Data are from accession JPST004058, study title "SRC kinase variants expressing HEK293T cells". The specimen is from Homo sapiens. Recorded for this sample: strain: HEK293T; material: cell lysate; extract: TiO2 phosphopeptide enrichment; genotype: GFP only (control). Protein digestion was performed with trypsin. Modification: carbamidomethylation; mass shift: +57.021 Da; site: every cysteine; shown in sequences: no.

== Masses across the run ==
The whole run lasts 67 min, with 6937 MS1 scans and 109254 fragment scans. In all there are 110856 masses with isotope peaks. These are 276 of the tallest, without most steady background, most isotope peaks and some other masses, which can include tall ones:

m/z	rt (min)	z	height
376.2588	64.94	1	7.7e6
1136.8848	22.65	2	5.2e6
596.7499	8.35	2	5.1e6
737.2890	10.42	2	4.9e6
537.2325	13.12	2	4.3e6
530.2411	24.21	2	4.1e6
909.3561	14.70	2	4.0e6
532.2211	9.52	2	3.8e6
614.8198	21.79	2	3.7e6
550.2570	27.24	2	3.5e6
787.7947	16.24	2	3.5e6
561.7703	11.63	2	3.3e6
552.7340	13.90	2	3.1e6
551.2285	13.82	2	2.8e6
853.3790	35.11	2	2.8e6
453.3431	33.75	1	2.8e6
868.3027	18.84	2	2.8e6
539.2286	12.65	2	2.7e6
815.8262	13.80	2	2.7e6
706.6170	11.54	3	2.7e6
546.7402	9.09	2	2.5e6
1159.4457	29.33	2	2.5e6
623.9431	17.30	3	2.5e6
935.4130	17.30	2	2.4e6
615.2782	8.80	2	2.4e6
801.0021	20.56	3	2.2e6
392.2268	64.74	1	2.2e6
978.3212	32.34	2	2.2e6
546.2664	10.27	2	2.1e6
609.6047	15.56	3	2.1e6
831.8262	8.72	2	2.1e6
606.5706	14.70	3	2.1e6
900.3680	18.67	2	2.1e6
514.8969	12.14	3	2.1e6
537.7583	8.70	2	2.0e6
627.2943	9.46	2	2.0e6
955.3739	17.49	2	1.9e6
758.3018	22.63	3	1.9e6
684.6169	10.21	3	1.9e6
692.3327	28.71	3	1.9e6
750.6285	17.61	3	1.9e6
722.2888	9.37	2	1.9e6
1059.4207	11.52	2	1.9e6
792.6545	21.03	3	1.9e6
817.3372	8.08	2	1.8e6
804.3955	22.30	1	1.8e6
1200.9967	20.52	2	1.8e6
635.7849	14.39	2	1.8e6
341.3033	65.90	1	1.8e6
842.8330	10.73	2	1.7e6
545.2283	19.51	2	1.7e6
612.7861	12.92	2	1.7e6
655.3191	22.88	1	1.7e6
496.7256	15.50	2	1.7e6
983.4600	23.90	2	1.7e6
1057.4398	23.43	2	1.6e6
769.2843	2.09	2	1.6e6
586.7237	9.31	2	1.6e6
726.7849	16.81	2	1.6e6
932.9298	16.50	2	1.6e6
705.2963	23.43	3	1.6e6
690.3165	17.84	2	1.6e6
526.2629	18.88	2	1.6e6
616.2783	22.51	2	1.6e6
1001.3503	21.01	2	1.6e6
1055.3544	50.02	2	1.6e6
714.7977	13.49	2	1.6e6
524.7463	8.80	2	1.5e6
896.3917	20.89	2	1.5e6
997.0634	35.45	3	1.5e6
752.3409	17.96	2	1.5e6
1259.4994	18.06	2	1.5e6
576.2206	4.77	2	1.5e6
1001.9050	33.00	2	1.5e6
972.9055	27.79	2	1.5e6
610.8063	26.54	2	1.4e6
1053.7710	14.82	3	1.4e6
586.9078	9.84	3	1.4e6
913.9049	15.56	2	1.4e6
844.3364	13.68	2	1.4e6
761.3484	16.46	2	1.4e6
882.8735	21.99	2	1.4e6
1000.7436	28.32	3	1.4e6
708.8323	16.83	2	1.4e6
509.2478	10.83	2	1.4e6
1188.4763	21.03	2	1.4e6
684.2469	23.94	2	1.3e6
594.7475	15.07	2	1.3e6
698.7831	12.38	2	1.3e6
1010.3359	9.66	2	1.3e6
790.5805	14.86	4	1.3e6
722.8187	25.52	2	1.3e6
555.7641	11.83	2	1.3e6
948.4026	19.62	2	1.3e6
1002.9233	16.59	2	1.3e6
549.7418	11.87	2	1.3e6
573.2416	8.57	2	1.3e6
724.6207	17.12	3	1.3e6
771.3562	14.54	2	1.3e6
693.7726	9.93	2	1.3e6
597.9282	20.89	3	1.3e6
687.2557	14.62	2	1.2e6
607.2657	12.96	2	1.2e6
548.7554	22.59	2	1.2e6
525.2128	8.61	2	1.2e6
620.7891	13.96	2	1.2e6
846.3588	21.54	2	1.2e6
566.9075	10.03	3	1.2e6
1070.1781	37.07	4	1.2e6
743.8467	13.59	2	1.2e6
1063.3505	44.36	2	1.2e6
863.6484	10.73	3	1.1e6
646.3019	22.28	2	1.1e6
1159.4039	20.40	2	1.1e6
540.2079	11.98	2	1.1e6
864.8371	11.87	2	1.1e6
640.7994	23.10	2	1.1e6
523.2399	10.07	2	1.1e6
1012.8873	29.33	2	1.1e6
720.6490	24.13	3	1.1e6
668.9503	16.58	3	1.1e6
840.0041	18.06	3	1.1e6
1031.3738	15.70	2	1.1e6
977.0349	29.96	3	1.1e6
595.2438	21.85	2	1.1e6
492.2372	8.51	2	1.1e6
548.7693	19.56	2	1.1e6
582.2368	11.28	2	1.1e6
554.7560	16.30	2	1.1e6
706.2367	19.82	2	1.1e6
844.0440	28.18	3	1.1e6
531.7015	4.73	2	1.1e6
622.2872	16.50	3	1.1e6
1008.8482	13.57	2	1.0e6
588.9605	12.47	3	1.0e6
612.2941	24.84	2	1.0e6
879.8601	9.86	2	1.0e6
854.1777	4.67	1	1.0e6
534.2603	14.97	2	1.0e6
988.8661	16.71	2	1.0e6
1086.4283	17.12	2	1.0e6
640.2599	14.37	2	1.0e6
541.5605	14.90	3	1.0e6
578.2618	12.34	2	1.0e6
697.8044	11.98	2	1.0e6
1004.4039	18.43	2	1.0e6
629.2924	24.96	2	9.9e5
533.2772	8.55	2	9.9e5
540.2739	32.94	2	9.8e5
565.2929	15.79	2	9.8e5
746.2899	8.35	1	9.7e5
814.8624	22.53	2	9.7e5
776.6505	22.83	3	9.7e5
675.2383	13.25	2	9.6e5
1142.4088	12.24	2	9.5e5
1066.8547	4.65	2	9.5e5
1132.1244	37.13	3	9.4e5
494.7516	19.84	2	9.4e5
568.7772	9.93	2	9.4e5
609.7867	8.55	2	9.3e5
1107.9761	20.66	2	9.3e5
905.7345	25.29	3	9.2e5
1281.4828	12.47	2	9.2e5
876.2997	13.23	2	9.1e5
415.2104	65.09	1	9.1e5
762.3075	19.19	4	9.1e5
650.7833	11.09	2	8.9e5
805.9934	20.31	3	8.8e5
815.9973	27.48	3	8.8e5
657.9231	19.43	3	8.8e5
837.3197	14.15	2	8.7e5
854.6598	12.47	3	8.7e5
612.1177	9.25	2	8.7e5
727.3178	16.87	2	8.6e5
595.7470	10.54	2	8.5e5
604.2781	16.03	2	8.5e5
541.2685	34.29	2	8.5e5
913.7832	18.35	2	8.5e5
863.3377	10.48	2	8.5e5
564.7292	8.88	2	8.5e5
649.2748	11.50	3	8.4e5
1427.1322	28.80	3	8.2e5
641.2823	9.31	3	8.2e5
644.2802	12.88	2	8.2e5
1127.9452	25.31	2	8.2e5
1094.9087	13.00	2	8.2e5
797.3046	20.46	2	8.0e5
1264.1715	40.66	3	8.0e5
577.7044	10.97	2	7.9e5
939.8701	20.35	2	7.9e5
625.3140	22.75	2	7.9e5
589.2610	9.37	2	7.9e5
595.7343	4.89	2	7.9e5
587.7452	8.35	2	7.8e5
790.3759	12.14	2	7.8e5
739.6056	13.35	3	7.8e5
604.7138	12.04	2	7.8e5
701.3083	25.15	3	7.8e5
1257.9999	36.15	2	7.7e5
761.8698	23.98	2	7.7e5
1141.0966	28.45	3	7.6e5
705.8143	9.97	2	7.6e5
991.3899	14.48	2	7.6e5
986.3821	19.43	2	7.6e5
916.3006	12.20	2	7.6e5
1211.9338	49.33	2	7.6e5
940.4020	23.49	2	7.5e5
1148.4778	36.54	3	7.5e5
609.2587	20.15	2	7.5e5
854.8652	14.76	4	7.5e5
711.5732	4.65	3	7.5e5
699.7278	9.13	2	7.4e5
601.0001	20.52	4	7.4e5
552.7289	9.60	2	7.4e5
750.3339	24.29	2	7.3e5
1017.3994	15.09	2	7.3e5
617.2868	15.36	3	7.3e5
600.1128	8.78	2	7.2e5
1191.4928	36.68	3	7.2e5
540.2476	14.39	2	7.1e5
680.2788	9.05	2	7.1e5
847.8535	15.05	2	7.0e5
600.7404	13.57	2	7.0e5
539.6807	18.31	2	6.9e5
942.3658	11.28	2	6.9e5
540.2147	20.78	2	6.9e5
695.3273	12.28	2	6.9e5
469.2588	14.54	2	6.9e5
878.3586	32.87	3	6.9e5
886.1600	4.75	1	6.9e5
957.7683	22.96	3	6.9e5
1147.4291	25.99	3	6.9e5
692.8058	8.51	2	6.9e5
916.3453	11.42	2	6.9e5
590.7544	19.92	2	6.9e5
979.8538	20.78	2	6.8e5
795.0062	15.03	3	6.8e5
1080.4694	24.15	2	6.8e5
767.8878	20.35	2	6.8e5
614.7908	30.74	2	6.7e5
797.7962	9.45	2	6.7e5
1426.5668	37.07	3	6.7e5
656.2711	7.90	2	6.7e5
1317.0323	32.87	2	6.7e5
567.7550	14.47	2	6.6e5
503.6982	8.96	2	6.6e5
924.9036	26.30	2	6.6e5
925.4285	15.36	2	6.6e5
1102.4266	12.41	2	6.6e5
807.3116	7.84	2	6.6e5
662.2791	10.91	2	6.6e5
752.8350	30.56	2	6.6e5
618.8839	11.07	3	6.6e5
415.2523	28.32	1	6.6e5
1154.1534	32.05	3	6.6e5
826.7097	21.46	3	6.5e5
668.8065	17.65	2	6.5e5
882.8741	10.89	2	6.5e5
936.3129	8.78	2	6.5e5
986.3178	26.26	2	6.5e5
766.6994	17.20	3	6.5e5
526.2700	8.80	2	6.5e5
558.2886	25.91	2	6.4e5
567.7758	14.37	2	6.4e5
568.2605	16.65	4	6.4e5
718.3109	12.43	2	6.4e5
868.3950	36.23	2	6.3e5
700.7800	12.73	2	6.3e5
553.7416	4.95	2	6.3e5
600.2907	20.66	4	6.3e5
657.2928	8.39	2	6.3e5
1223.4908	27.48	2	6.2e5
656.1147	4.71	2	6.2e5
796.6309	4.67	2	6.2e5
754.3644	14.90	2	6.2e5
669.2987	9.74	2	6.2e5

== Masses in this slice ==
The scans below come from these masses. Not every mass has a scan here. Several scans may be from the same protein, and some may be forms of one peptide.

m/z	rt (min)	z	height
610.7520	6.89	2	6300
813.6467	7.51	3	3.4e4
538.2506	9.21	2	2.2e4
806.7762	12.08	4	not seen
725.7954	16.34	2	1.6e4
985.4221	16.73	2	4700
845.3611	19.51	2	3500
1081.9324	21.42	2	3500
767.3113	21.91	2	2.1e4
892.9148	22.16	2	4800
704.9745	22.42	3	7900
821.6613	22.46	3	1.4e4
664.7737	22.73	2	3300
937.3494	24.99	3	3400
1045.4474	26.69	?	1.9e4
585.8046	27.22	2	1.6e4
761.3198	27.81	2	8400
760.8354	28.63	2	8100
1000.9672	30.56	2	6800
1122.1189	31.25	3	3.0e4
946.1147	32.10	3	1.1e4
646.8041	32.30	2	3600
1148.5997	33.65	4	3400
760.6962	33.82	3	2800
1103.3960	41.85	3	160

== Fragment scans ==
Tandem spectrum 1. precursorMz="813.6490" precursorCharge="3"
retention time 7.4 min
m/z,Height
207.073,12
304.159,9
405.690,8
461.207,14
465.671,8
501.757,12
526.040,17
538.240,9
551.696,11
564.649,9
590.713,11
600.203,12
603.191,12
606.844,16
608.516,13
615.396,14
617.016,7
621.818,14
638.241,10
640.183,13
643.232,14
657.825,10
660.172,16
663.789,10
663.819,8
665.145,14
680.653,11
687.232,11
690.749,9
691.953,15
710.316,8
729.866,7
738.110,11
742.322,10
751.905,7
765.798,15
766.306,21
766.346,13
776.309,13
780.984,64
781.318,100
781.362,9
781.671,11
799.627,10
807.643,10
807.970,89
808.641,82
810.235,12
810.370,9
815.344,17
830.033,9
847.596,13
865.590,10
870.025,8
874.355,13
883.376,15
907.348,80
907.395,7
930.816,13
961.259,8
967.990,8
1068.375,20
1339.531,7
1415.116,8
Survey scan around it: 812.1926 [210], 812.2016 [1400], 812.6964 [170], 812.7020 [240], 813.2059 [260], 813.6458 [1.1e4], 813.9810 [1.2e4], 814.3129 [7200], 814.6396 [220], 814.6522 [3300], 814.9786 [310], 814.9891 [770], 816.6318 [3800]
First choice: unassigned

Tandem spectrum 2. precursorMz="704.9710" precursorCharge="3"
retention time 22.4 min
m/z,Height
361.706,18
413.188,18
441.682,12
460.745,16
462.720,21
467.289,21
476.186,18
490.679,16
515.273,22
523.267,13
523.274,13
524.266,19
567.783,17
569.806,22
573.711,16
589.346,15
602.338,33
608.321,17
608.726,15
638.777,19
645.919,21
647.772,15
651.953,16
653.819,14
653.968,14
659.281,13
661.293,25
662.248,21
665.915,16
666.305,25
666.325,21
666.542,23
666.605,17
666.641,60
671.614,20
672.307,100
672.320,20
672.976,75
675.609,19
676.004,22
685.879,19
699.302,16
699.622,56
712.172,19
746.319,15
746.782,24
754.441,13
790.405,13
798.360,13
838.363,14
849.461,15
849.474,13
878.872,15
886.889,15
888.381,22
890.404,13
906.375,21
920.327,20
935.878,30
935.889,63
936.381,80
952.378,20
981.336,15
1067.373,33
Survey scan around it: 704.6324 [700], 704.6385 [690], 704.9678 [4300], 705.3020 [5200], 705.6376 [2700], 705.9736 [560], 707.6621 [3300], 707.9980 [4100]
First choice: unassigned

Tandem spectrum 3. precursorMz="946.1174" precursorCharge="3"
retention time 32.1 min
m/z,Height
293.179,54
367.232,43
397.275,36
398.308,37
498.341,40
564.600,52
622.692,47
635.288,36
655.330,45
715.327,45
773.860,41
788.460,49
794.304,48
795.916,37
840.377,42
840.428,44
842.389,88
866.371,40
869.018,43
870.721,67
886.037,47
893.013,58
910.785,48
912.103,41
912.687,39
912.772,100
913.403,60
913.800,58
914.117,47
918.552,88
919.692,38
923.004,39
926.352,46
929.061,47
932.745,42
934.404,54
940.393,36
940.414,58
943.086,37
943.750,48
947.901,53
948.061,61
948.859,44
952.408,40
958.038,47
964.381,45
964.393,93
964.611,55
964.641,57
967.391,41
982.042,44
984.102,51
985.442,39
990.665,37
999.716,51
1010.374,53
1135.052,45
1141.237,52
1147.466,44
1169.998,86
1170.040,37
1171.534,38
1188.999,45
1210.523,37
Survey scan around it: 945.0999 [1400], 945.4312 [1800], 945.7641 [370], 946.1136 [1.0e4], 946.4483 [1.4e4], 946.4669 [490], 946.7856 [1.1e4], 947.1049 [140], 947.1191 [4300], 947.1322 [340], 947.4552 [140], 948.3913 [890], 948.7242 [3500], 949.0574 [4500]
First choice: LLGLTPPEGGAGDRSEEEAS(ph)STEKPTK [20%] / LLGLTPPEGGAGDRSEEEASS(ph)TEKPTK [20%] / LLGLTPPEGGAGDRSEEEASST(ph)EKPTK [10%] / LLGLTPPEGGAGDRSEEEASSTEKPT(ph)K [10%]
From: Nucleolar protein 12 (NOL12, Q9UGY1), if the peptide is right
Ion assignments under the best match: y22++ at 1169.998 | y25+++ at 870.721 | b4 at 397.275 | b17++ at 840.428 | y8-NH3 at 940.393 | y23-H3PO4++ at 1171.534

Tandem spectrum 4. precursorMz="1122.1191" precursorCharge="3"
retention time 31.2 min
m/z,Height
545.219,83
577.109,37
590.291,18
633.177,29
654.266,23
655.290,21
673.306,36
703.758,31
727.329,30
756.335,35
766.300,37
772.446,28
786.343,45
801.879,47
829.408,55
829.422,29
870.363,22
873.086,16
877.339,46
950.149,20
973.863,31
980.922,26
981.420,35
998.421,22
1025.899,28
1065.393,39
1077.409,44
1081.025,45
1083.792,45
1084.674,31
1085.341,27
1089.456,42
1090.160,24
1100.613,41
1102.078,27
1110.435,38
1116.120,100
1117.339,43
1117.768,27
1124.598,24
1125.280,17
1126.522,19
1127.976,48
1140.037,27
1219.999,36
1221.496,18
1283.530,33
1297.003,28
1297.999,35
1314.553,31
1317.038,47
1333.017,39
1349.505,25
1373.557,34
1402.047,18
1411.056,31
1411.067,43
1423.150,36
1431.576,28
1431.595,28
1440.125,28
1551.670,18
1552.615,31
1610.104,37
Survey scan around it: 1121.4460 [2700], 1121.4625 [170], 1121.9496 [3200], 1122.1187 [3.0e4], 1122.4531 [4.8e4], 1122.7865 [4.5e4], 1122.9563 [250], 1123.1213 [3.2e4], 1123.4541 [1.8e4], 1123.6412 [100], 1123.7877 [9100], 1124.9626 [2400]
First choice: EGETQGVAFEHESPADFQNS(ph)QS(ph)PVQDQDK [45%] / EGETQGVAFEHES(ph)PADFQNSQS(ph)PVQDQDK [10%]
From: RNA-binding protein 6 (RBM6, P78332), if the peptide is right
Ion assignments under the best match: y7 at 829.408 | y17++ at 1025.899 | y21++ at 1297.003 | b5 at 545.219 | b12 at 1314.553 | y11-H3PO4++ at 654.266 | y16-NH3++ at 973.863 | y22-H3PO4++ at 1283.530 | y23-NH3++ at 1373.557 | y24-NH3++ at 1402.047 | b15-H2O at 1551.670 | precursor-H3PO4+++ at 1089.456 | precursor-H2O+++ at 1116.120 | internal NS(ph)QS(ph) at 577.109

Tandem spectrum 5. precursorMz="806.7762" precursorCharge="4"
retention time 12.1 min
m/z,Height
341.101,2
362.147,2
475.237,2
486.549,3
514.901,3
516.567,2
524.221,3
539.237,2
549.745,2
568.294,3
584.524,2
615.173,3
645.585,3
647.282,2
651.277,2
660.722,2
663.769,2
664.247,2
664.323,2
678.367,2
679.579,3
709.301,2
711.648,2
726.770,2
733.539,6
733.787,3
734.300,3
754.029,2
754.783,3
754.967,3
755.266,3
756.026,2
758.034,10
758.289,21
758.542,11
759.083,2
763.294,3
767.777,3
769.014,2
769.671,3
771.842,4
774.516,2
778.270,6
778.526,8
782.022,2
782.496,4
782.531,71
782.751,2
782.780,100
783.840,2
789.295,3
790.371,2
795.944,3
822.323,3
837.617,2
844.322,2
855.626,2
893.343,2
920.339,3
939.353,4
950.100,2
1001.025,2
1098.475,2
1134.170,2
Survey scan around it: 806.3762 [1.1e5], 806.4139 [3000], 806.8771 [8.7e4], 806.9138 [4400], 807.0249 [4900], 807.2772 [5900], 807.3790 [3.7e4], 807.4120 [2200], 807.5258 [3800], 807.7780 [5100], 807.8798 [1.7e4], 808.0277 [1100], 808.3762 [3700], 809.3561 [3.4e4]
First choice: no confident match

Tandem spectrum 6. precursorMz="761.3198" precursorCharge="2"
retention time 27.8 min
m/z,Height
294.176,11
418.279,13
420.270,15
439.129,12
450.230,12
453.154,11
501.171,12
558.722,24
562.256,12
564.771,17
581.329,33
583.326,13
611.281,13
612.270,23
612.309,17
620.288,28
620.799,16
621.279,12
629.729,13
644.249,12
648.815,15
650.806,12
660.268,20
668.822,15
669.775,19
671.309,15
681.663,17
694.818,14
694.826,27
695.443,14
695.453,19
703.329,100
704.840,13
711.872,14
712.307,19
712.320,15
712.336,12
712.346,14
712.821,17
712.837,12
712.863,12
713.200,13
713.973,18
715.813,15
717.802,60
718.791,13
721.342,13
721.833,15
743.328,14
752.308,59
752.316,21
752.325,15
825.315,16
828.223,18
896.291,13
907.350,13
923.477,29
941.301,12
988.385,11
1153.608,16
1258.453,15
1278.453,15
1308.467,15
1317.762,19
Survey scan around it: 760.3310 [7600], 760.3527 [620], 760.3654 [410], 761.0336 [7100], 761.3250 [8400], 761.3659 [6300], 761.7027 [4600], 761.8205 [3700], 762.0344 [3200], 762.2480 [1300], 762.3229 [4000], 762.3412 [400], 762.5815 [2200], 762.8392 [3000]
First choice: SPSS(ph)CNDLYATVK [70%] / SPS(ph)SCNDLYATVK [25%]
From: Phosphoprotein associated with glycosphingolipid-enriched microdomains 1 (PAG1, Q9NWQ8)
Ion assignments under the best match: y5 at 581.329 | y8 at 923.477 | y12++ at 717.802 | b4 at 439.129 | b6 at 713.200 | b7 at 828.223 | b8 at 941.301 | y11-H3PO4++ at 620.288 | y11-H2O++ at 660.268 | y12-H3PO4++ at 668.822 | b5-H3PO4 at 501.171 | b11-H2O at 1258.453 | precursor-H3PO4++ at 712.336 | precursor-H2O++ at 752.316 | precursor-H3PO4++ isotope at 712.837

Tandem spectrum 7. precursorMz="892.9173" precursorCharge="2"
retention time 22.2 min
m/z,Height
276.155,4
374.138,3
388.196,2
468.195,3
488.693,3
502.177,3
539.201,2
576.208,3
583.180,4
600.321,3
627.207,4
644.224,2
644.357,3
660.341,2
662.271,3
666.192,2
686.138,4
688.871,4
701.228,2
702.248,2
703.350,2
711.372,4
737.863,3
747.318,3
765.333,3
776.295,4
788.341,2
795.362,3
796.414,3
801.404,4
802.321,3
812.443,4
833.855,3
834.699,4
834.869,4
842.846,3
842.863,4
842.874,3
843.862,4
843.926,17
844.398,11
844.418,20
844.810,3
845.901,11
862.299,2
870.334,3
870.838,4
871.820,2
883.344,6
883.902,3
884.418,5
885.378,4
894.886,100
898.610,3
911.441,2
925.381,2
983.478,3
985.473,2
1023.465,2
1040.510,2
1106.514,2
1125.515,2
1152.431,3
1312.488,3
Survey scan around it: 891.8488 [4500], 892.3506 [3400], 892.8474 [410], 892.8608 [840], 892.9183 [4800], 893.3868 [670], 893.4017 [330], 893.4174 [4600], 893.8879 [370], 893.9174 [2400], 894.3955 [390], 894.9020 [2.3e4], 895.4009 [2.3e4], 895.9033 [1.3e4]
First choice: no confident match

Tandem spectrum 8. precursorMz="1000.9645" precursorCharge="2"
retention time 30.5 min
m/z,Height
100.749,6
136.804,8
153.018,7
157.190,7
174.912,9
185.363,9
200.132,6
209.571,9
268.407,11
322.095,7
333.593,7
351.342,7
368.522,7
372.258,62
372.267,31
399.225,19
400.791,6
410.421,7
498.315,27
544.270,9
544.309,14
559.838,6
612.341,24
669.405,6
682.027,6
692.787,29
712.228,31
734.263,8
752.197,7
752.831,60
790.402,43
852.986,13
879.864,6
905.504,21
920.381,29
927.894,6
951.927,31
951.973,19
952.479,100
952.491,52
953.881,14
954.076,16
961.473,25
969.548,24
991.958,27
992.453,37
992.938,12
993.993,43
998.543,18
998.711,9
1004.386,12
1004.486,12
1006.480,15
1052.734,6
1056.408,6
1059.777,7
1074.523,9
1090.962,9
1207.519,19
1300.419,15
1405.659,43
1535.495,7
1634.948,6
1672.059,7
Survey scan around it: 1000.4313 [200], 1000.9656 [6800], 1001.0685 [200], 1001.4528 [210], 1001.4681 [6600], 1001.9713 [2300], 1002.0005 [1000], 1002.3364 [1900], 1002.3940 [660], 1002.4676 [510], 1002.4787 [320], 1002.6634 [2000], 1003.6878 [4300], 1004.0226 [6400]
First choice: VVEAVNS(ph)DSDSEFGIPKK [50%] / VVEAVNSDS(ph)DSEFGIPKK [40%]
From: DNA topoisomerase 2-beta (TOP2B, Q02880)
Ion assignments under the best match: y3 at 372.258 | y8 at 905.504 | b4 at 399.225 | b6 at 612.341 | b17++ at 927.894 | y13-H3PO4 at 1405.659 | precursor-H3PO4++ at 951.973 | precursor-H2O++ at 991.958 | precursor-NH3++ at 992.453

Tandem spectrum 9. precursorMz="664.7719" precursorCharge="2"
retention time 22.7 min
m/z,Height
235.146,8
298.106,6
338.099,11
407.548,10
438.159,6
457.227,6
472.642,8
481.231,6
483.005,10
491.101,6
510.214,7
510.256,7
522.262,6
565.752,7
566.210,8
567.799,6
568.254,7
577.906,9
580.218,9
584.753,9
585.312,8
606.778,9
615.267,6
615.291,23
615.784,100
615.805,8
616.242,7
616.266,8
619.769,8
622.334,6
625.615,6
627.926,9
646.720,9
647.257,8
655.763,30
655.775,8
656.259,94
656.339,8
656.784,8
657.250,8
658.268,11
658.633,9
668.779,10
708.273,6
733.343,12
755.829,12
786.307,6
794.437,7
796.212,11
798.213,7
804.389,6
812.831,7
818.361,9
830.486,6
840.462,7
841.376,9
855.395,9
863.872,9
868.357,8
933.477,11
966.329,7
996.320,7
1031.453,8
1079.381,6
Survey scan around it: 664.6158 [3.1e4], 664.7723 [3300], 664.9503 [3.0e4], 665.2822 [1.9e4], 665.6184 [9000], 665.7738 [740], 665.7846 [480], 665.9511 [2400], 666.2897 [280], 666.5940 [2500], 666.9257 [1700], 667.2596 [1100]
First choice: CHS(ph)AEMLSVSK [90%] / CHSAEMLSVS(ph)K [5%] / CHSAEMLS(ph)VSK [5%]
From: Serine/threonine-protein kinase PLK4 (PLK4, O00444)
Ion assignments under the best match: y9 at 1031.453 | y10++ at 584.753 | b6 at 796.212 | b8 at 996.320 | y9-H3PO4 at 933.477 | b4-H3PO4 at 438.159 | precursor-H3PO4++ at 615.784 | precursor-H2O++ at 655.763 | precursor-NH3++ at 656.259

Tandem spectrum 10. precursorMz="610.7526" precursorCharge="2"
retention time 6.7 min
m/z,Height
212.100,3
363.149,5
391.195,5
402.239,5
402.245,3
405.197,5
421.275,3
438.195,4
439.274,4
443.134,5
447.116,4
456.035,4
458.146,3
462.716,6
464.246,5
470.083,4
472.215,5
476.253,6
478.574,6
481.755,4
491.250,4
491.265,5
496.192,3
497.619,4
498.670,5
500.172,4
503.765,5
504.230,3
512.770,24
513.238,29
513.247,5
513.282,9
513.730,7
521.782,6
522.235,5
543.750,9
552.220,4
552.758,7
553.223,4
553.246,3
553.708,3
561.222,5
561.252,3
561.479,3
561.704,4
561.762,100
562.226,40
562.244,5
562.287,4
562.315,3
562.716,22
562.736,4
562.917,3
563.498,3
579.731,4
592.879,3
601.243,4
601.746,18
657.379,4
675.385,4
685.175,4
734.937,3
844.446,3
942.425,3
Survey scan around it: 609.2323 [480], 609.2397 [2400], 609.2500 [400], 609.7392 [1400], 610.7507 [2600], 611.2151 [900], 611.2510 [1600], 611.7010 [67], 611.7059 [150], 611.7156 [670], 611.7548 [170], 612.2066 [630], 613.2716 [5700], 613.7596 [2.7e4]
First choice: T(ph)PTSS(ph)GKPSAK [20%] / T(ph)PTS(ph)SGKPSAK [15%] / T(ph)PT(ph)SSGKPSAK [15%] / T(ph)PTSSGKPS(ph)AK [5%]
From: DNA topoisomerase 2-beta (TOP2B, Q02880), if the peptide is right
Ion assignments under the best match: y4 at 402.239 | y9 at 942.425 | y9-H3PO4 at 844.446 | y9-H2O++ at 462.716 | precursor-H3PO4++ at 561.762 | precursor-H2O++ at 601.746

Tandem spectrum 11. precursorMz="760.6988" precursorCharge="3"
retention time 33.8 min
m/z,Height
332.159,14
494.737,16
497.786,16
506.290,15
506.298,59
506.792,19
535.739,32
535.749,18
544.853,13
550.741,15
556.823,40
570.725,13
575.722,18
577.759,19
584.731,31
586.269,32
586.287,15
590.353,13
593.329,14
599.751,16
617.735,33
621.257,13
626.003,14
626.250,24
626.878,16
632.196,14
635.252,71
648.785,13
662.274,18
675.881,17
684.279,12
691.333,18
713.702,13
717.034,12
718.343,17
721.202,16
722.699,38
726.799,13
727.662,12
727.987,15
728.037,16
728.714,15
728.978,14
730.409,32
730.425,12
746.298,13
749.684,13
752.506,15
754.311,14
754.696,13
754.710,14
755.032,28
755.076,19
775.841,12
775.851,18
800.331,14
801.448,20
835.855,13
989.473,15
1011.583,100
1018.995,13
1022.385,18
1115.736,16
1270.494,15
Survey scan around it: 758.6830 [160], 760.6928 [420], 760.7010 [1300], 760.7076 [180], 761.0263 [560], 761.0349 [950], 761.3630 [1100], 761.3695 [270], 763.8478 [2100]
First choice: KDPESSGS(ph)ATQTPLAQDINIK [40%] / KDPES(ph)SGSATQTPLAQDINIK [25%] / KDPESS(ph)GSATQTPLAQDINIK [20%]
From: Mastermind-like protein 1 (MAML1, Q92585)
Ion assignments under the best match: y6 at 730.409 | y7 at 801.448 | y9 at 1011.583 | y9++ at 506.298 | y10++ at 556.823 | b11++ at 584.731 | b12++ at 635.252 | b15++ at 775.841 | y9-NH3++ at 497.786 | b7-NH3 at 684.279 | b10-H2O at 1022.385 | b11-H3PO4++ at 535.739 | b11-H2O++ at 575.722 | b12-H3PO4++ at 586.269 | b12-H2O++ at 626.250 | b14-H3PO4++ at 691.333 | precursor-H3PO4+++ at 728.037 | precursor-H2O+++ at 754.696 | precursor-H2O+++ isotope at 755.032

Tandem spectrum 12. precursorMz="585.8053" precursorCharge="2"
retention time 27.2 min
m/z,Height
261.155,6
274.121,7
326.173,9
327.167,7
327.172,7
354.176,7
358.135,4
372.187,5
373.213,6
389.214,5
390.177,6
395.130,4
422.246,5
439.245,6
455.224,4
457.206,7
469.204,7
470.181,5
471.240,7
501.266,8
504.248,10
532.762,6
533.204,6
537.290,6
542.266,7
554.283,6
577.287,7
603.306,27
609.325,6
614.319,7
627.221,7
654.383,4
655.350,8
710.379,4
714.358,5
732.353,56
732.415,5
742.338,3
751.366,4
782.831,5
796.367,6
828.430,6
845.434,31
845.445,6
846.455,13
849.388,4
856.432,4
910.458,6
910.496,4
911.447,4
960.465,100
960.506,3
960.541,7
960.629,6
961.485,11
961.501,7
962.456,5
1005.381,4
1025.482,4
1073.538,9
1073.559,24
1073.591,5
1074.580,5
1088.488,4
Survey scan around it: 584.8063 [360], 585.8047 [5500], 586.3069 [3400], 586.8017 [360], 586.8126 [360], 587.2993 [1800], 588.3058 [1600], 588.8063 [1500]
First choice: PIDIEVDQNK [99%]
From: REST corepressor 1 (RCOR1, Q9UKL0)
Ion assignments: y2 at 261.155 | y3 at 389.214 | y4 at 504.248 | y5 at 603.306 | y6 at 732.353 | y7 at 845.434 | y8 at 960.465 | y9 at 1073.538 | b3 at 326.173 | b8 at 910.458 | y3-NH3 at 372.187 | precursor-NH3++ at 577.287 | internal DQN at 358.135 | internal VDQN at 457.206

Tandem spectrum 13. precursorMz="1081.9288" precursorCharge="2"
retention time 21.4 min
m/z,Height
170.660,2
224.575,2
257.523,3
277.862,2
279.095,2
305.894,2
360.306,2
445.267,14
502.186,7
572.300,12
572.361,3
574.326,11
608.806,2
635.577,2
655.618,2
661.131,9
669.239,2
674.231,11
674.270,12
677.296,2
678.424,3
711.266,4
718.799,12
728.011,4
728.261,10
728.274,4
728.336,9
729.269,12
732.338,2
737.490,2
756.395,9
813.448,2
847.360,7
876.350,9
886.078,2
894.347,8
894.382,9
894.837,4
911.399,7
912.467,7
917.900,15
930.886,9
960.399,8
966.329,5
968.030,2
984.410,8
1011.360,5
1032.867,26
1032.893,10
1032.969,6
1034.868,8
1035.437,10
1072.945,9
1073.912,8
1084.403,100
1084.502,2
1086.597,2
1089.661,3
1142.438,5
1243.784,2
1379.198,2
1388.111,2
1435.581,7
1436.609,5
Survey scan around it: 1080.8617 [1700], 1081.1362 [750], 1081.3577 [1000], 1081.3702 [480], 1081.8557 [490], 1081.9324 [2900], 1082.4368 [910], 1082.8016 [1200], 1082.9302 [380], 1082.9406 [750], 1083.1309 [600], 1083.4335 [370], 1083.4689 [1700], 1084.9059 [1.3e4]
First choice: STDSSSYPSPCAS(ph)PSPPSSGK [45%] / STDSSSYPS(ph)PCASPSPPSSGK [10%]
From: 3'-5' RNA helicase YTHDC2 (YTHDC2, Q9H6S0), if the peptide is right
Ion assignments under the best match: y6 at 572.300 | y8 at 756.395 | y14 at 1435.581 | b7 at 728.274 | b9-H2O at 894.347 | precursor-H2O++ at 1072.945

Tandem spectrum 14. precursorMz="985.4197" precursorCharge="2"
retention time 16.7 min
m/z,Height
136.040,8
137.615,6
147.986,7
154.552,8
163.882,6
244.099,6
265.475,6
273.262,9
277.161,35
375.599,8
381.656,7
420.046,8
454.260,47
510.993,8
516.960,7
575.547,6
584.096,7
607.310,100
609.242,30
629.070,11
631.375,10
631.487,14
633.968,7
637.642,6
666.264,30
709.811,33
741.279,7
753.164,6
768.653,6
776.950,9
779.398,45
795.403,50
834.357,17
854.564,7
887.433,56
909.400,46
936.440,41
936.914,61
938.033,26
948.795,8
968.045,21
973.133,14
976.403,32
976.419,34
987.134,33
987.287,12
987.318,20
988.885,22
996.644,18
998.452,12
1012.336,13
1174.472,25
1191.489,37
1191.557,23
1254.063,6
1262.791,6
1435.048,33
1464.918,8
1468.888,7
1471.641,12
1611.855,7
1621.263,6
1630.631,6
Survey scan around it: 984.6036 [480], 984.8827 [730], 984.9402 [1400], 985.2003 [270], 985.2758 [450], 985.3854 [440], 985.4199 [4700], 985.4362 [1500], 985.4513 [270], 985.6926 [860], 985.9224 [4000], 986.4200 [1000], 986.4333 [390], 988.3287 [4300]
First choice: SRS(ph)PTPQNQDGDTMVEK [40%] / S(ph)RSPTPQNQDGDTMVEK [30%] / SRSPT(ph)PQNQDGDTMVEK [20%]
From: Protein Aster-B (GRAMD1B, Q3KR37)
Ion assignments under the best match: y5 at 607.310 | b5 at 609.242 | b7 at 834.357 | b10 at 1191.489 | b10-NH3 at 1174.472 | precursor-H3PO4++ at 936.440 | precursor-H2O++ at 976.419

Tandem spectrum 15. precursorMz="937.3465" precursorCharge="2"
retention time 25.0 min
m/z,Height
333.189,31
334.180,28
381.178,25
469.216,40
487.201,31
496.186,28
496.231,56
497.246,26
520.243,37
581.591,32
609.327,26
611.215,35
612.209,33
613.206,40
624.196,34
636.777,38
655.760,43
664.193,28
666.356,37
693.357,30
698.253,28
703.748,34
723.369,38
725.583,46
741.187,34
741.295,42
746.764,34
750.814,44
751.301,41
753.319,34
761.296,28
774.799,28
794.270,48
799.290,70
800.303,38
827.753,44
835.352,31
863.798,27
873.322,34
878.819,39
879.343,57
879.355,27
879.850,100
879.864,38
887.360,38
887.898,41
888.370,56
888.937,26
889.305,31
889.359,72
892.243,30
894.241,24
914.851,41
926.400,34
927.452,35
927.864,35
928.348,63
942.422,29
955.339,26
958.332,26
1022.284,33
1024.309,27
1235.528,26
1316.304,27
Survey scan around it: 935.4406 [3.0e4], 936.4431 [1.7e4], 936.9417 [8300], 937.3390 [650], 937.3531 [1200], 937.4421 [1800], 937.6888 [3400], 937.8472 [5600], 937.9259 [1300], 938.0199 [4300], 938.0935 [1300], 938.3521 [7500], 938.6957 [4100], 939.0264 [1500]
First choice: FESCSS(ph)DEEGGLYEGK [65%] / FESCS(ph)SDEEGGLYEGK [25%] / FES(ph)CSSDEEGGLYEGK [10%]
From: Regulator of G-protein signaling 12 (RGS12, O14924)
Ion assignments under the best match: y5 at 609.327 | y6 at 666.356 | y7 at 723.369 | y14++ at 799.290 | b5 at 611.215 | b8 at 1022.284 | y13-H2O++ at 746.764 | precursor-H3PO4++ at 888.370 | precursor-H2O++ at 928.348

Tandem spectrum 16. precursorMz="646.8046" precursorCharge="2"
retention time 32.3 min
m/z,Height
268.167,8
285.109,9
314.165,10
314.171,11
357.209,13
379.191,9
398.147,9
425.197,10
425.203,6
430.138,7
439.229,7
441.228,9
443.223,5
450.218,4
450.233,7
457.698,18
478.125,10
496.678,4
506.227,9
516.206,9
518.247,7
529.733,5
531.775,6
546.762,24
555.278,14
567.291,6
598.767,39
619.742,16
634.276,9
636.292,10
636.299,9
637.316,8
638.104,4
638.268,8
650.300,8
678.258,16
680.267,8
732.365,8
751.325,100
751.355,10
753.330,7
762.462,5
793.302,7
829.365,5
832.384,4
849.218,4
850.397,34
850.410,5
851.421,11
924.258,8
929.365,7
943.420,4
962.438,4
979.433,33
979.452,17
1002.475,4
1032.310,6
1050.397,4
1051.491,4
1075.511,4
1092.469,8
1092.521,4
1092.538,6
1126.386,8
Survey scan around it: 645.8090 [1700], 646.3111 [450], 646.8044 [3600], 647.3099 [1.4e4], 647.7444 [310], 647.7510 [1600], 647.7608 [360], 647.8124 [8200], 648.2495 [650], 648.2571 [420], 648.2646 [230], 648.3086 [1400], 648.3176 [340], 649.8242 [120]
First choice: EALEVDWSSEK [99%]
From: SUMO-activating enzyme subunit 1 (SAE1, Q9UBE0)
Ion assignments: y4 at 450.218 | y5 at 636.299 | y6 at 751.325 | y7 at 850.397 | y8 at 979.433 | y9 at 1092.521 | y9++ at 546.762 | b3 at 314.171 | y7-H2O at 832.384 | b4-H2O at 425.203

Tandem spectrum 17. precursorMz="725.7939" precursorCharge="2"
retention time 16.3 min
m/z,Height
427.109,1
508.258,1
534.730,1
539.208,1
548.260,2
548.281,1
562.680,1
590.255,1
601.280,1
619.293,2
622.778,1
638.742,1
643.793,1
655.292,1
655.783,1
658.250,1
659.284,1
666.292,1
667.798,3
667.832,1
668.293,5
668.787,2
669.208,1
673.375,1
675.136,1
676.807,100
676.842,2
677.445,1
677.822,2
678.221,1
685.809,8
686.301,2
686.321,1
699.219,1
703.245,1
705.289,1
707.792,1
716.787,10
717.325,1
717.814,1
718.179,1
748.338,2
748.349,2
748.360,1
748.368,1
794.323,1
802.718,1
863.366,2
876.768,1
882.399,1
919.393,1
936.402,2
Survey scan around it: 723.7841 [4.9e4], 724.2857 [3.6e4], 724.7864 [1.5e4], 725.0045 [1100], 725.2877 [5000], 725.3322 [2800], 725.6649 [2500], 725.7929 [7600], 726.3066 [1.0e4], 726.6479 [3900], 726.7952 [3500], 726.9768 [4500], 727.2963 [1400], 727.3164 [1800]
First choice: RTYS(ph)DEANQMR [65%] / RT(ph)YSDEANQMR [30%]
From: Rab11 family-interacting protein 5 (RAB11FIP5, Q9BXF6)
Ion assignments under the best match: y4 at 548.260 | y5 at 619.293 | y6 at 748.338 | y7 at 863.366 | b5 at 703.245 | b10++ at 638.742 | b8-H3PO4 at 919.393 | precursor-H3PO4++ at 676.807 | precursor-H2O++ at 716.787

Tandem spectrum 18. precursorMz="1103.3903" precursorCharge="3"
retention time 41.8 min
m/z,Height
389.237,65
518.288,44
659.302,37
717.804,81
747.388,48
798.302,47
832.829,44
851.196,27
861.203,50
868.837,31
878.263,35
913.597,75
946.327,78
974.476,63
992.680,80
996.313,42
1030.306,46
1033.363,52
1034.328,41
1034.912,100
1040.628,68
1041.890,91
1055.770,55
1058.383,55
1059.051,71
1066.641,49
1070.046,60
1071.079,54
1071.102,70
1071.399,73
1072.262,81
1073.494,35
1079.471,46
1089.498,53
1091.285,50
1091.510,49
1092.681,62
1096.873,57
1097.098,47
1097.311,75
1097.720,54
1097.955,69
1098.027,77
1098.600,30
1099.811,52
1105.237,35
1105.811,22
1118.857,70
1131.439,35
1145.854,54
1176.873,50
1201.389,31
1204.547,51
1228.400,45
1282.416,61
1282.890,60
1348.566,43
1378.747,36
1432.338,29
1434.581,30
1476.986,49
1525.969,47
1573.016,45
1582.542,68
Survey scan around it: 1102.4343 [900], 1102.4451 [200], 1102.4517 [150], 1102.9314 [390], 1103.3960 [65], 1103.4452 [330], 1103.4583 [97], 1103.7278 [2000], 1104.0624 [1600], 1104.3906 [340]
First choice: YTFDFS(ph)EEEDDDADDDDDDNNDLEELK [75%] / YT(ph)FDFSEEEDDDADDDDDDNNDLEELK [15%]
From: DNA topoisomerase 2-beta (TOP2B, Q02880)
Ion assignments under the best match: y3 at 389.237 | y4 at 518.288 | y8 at 974.476 | y9 at 1089.498 | y10 at 1204.547 | y12 at 1434.581 | y12++ at 717.804 | y14++ at 832.829 | b9 at 1228.400 | y19-NH3++ at 1096.873 | precursor-NH3+++ at 1097.720

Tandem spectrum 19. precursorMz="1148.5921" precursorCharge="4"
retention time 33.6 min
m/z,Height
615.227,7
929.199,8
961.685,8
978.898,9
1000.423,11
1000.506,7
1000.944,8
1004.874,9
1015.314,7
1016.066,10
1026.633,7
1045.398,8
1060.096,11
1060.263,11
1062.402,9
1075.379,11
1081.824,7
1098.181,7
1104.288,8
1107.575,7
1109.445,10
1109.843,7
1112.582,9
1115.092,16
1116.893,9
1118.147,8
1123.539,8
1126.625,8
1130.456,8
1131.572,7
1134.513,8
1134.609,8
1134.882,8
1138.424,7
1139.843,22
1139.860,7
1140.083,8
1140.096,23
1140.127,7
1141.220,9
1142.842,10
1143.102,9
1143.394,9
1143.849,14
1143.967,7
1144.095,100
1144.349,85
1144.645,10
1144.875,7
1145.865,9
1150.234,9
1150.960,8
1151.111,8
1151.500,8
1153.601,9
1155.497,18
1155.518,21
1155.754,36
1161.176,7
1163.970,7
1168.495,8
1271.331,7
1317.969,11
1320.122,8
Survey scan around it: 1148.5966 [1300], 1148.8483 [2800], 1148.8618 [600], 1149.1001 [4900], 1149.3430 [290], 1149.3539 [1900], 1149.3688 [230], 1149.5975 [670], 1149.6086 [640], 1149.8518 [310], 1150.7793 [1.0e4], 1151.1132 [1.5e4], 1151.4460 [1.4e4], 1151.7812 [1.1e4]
First choice: unknown

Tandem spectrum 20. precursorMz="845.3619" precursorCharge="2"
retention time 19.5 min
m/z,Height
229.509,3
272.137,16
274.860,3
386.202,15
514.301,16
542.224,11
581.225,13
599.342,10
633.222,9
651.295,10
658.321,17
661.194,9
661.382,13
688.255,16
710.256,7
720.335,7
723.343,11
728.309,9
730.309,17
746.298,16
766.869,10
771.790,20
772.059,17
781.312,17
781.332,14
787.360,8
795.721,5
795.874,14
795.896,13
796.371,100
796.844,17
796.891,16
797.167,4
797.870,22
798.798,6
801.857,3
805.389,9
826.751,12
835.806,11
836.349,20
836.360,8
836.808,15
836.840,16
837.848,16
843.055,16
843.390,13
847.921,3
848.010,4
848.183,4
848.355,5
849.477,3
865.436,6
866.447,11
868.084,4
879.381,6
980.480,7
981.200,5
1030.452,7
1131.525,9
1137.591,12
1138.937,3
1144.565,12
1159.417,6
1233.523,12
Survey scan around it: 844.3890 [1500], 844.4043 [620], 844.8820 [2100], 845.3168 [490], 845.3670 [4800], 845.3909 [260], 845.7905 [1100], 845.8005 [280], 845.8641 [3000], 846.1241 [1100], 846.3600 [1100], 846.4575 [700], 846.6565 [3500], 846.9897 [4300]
First choice: RDS(ph)DGVDGFEAEGKK [60%]
From: Zinc finger RNA-binding protein (ZFR, Q96KR1), if the peptide is right
Ion assignments: y8 at 865.436 | y9 at 980.480 | b2 at 272.137 | b6 at 710.256 | y5-H2O at 514.301 | precursor-H3PO4++ at 796.371 | precursor-H2O++ at 836.349 | precursor-NH3++ at 836.840 | internal AEGK at 386.202

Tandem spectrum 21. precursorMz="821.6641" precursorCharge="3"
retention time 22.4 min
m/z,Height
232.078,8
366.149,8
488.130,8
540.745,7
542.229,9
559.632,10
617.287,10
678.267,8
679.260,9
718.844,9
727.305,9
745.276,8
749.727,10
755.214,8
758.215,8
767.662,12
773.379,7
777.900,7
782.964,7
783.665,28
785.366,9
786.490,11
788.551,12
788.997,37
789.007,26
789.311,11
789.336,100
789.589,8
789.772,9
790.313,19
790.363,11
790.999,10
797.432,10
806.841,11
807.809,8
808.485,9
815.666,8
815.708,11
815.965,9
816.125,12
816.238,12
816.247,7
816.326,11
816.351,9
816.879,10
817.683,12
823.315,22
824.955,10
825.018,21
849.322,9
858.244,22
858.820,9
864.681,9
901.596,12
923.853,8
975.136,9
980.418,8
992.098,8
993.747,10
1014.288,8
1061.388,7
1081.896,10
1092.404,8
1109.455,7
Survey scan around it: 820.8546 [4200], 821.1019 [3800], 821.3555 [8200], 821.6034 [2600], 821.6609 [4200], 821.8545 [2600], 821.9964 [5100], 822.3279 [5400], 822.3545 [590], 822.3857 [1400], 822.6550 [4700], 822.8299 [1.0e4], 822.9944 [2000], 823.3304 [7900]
First choice: ELDREDKAS(ph)DDEMMTPESER [60%]
From: Zinc finger and BTB domain-containing protein 18 (ZBTB18, Q99592), if the peptide is right
Ion assignments: y5 at 617.287 | y8 at 980.418 | y9 at 1109.455 | b13++ at 807.809 | b15++ at 923.853 | precursor-H3PO4+++ at 788.997 | precursor-H2O+++ at 815.666 | precursor-H3PO4+++ isotope at 789.336

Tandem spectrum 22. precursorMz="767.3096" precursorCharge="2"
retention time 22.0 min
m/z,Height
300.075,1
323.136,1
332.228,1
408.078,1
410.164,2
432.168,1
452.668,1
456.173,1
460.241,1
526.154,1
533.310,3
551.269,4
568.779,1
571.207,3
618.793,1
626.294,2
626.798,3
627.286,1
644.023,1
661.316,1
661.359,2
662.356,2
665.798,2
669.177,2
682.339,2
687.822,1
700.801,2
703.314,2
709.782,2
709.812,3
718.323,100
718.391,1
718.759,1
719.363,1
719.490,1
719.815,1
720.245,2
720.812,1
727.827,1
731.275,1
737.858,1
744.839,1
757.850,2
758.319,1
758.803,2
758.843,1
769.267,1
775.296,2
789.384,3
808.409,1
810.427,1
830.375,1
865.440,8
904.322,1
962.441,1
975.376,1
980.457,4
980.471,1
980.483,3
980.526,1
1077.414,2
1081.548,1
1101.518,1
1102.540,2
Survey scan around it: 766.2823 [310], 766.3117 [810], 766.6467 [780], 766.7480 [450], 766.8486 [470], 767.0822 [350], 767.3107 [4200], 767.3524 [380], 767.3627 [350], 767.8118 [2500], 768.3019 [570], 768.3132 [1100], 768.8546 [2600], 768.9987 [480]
First choice: DS(ph)DGVDGFEAEGKK [99%]
From: Zinc finger RNA-binding protein (ZFR, Q96KR1)
Ion assignments: y3 at 332.228 | y6 at 661.359 | y7 at 808.409 | y8 at 865.440 | y9 at 980.471 | y11++ at 568.779 | y12++ at 626.294 | y13++ at 709.782 | b6 at 669.177 | y9-H2O at 962.441 | y13-H2O++ at 700.801 | b5-H3PO4 at 456.173 | b6-H3PO4 at 571.207 | b8-H3PO4 at 775.296 | b9-H3PO4 at 904.322 | b10-H3PO4 at 975.376 | precursor-H3PO4++ at 718.323 | precursor-H2O++ at 758.319 | precursor-NH3++ at 758.803 | y12++ isotope at 626.798

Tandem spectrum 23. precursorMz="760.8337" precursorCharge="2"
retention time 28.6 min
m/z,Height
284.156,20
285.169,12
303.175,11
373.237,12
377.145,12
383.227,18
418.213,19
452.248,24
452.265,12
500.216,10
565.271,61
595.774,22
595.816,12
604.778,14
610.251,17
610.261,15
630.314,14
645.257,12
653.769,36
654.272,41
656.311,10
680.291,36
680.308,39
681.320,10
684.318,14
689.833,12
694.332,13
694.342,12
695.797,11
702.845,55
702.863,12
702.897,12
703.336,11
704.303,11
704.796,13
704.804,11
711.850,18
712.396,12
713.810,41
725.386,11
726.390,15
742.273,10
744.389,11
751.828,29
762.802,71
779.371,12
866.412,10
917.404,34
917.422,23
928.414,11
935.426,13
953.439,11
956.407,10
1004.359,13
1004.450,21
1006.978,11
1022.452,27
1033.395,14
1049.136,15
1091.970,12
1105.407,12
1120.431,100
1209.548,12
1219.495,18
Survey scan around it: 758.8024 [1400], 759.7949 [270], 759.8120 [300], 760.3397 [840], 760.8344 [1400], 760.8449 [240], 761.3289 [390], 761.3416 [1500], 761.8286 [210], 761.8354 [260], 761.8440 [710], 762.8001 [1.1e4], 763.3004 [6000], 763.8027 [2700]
First choice: LTSVSS(ph)SVDFDQR [75%] / LTSVSSS(ph)VDFDQR [15%] / LTSVS(ph)SSVDFDQR [10%]
From: Mechanosensitive cation channel TMEM63B (TMEM63B, Q5T3F8)
Ion assignments under the best match: y2 at 303.175 | y4 at 565.271 | y5 at 680.308 | y6 at 779.371 | y7 at 866.412 | y8 at 1033.395 | y9 at 1120.431 | y10 at 1219.495 | y10++ at 610.251 | y11++ at 653.769 | y12++ at 704.303 | b9 at 956.407 | y2-H2O at 285.169 | y8-H3PO4 at 935.426 | y9-H3PO4 at 1022.452 | y11-H3PO4++ at 604.778 | y11-NH3++ at 645.257 | b3-H2O at 284.156 | b4-H2O at 383.227 | precursor-H3PO4++ at 711.850 | precursor-H2O++ at 751.828 | y11++ isotope at 654.272 | y12++ isotope at 704.804

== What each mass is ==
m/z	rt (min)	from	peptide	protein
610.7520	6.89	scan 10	T(ph)PTSS(ph)GKPSAK (only a guess)	TOP2B, if the peptide is right
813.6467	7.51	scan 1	no label	-
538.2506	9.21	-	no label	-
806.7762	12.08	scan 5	no label	-
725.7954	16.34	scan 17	RTYS(ph)DEANQMR (site uncertain)	RAB11FIP5
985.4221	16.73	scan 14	SRS(ph)PTPQNQDGDTMVEK (site uncertain)	GRAMD1B
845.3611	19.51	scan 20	RDS(ph)DGVDGFEAEGKK (uncertain)	ZFR, if the peptide is right
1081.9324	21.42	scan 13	STDSSSYPSPCAS(ph)PSPPSSGK (only a guess)	YTHDC2, if the peptide is right
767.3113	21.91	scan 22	DS(ph)DGVDGFEAEGKK	ZFR
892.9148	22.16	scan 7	no label	-
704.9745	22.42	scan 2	no label	-
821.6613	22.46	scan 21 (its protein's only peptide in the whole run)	ELDREDKAS(ph)DDEMMTPESER (uncertain)	ZBTB18, if the peptide is right (rests on one peptide)
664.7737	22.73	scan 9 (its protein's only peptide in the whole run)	CHS(ph)AEMLSVSK (site uncertain)	PLK4 (rests on one peptide)
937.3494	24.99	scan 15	FESCSS(ph)DEEGGLYEGK (site uncertain)	RGS12
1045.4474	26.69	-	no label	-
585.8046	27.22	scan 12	PIDIEVDQNK	RCOR1
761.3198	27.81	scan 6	SPSS(ph)CNDLYATVK (site uncertain)	PAG1
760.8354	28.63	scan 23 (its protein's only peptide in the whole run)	LTSVSS(ph)SVDFDQR (site uncertain)	TMEM63B (rests on one peptide)
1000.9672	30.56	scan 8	VVEAVNS(ph)DSDSEFGIPKK (site uncertain)	TOP2B
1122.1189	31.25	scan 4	EGETQGVAFEHESPADFQNS(ph)QS(ph)PVQDQDK (only a guess)	RBM6, if the peptide is right
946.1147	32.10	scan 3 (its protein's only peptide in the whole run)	LLGLTPPEGGAGDRSEEEAS(ph)STEKPTK (only a guess)	NOL12, if the peptide is right (rests on one peptide)
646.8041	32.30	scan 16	EALEVDWSSEK	SAE1
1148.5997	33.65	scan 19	no label	-
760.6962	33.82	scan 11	KDPESSGS(ph)ATQTPLAQDINIK (site uncertain)	MAML1
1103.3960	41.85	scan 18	YTFDFS(ph)EEEDDDADDDDDDNNDLEELK (site uncertain)	TOP2B

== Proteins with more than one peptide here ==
- Scans 8 and 18: 2 peptides of DNA topoisomerase 2-beta (TOP2B, Q02880). These scans cover residues 1370-1396 and 1516-1533 of its 1626 residues. Scan 10 may belong here too.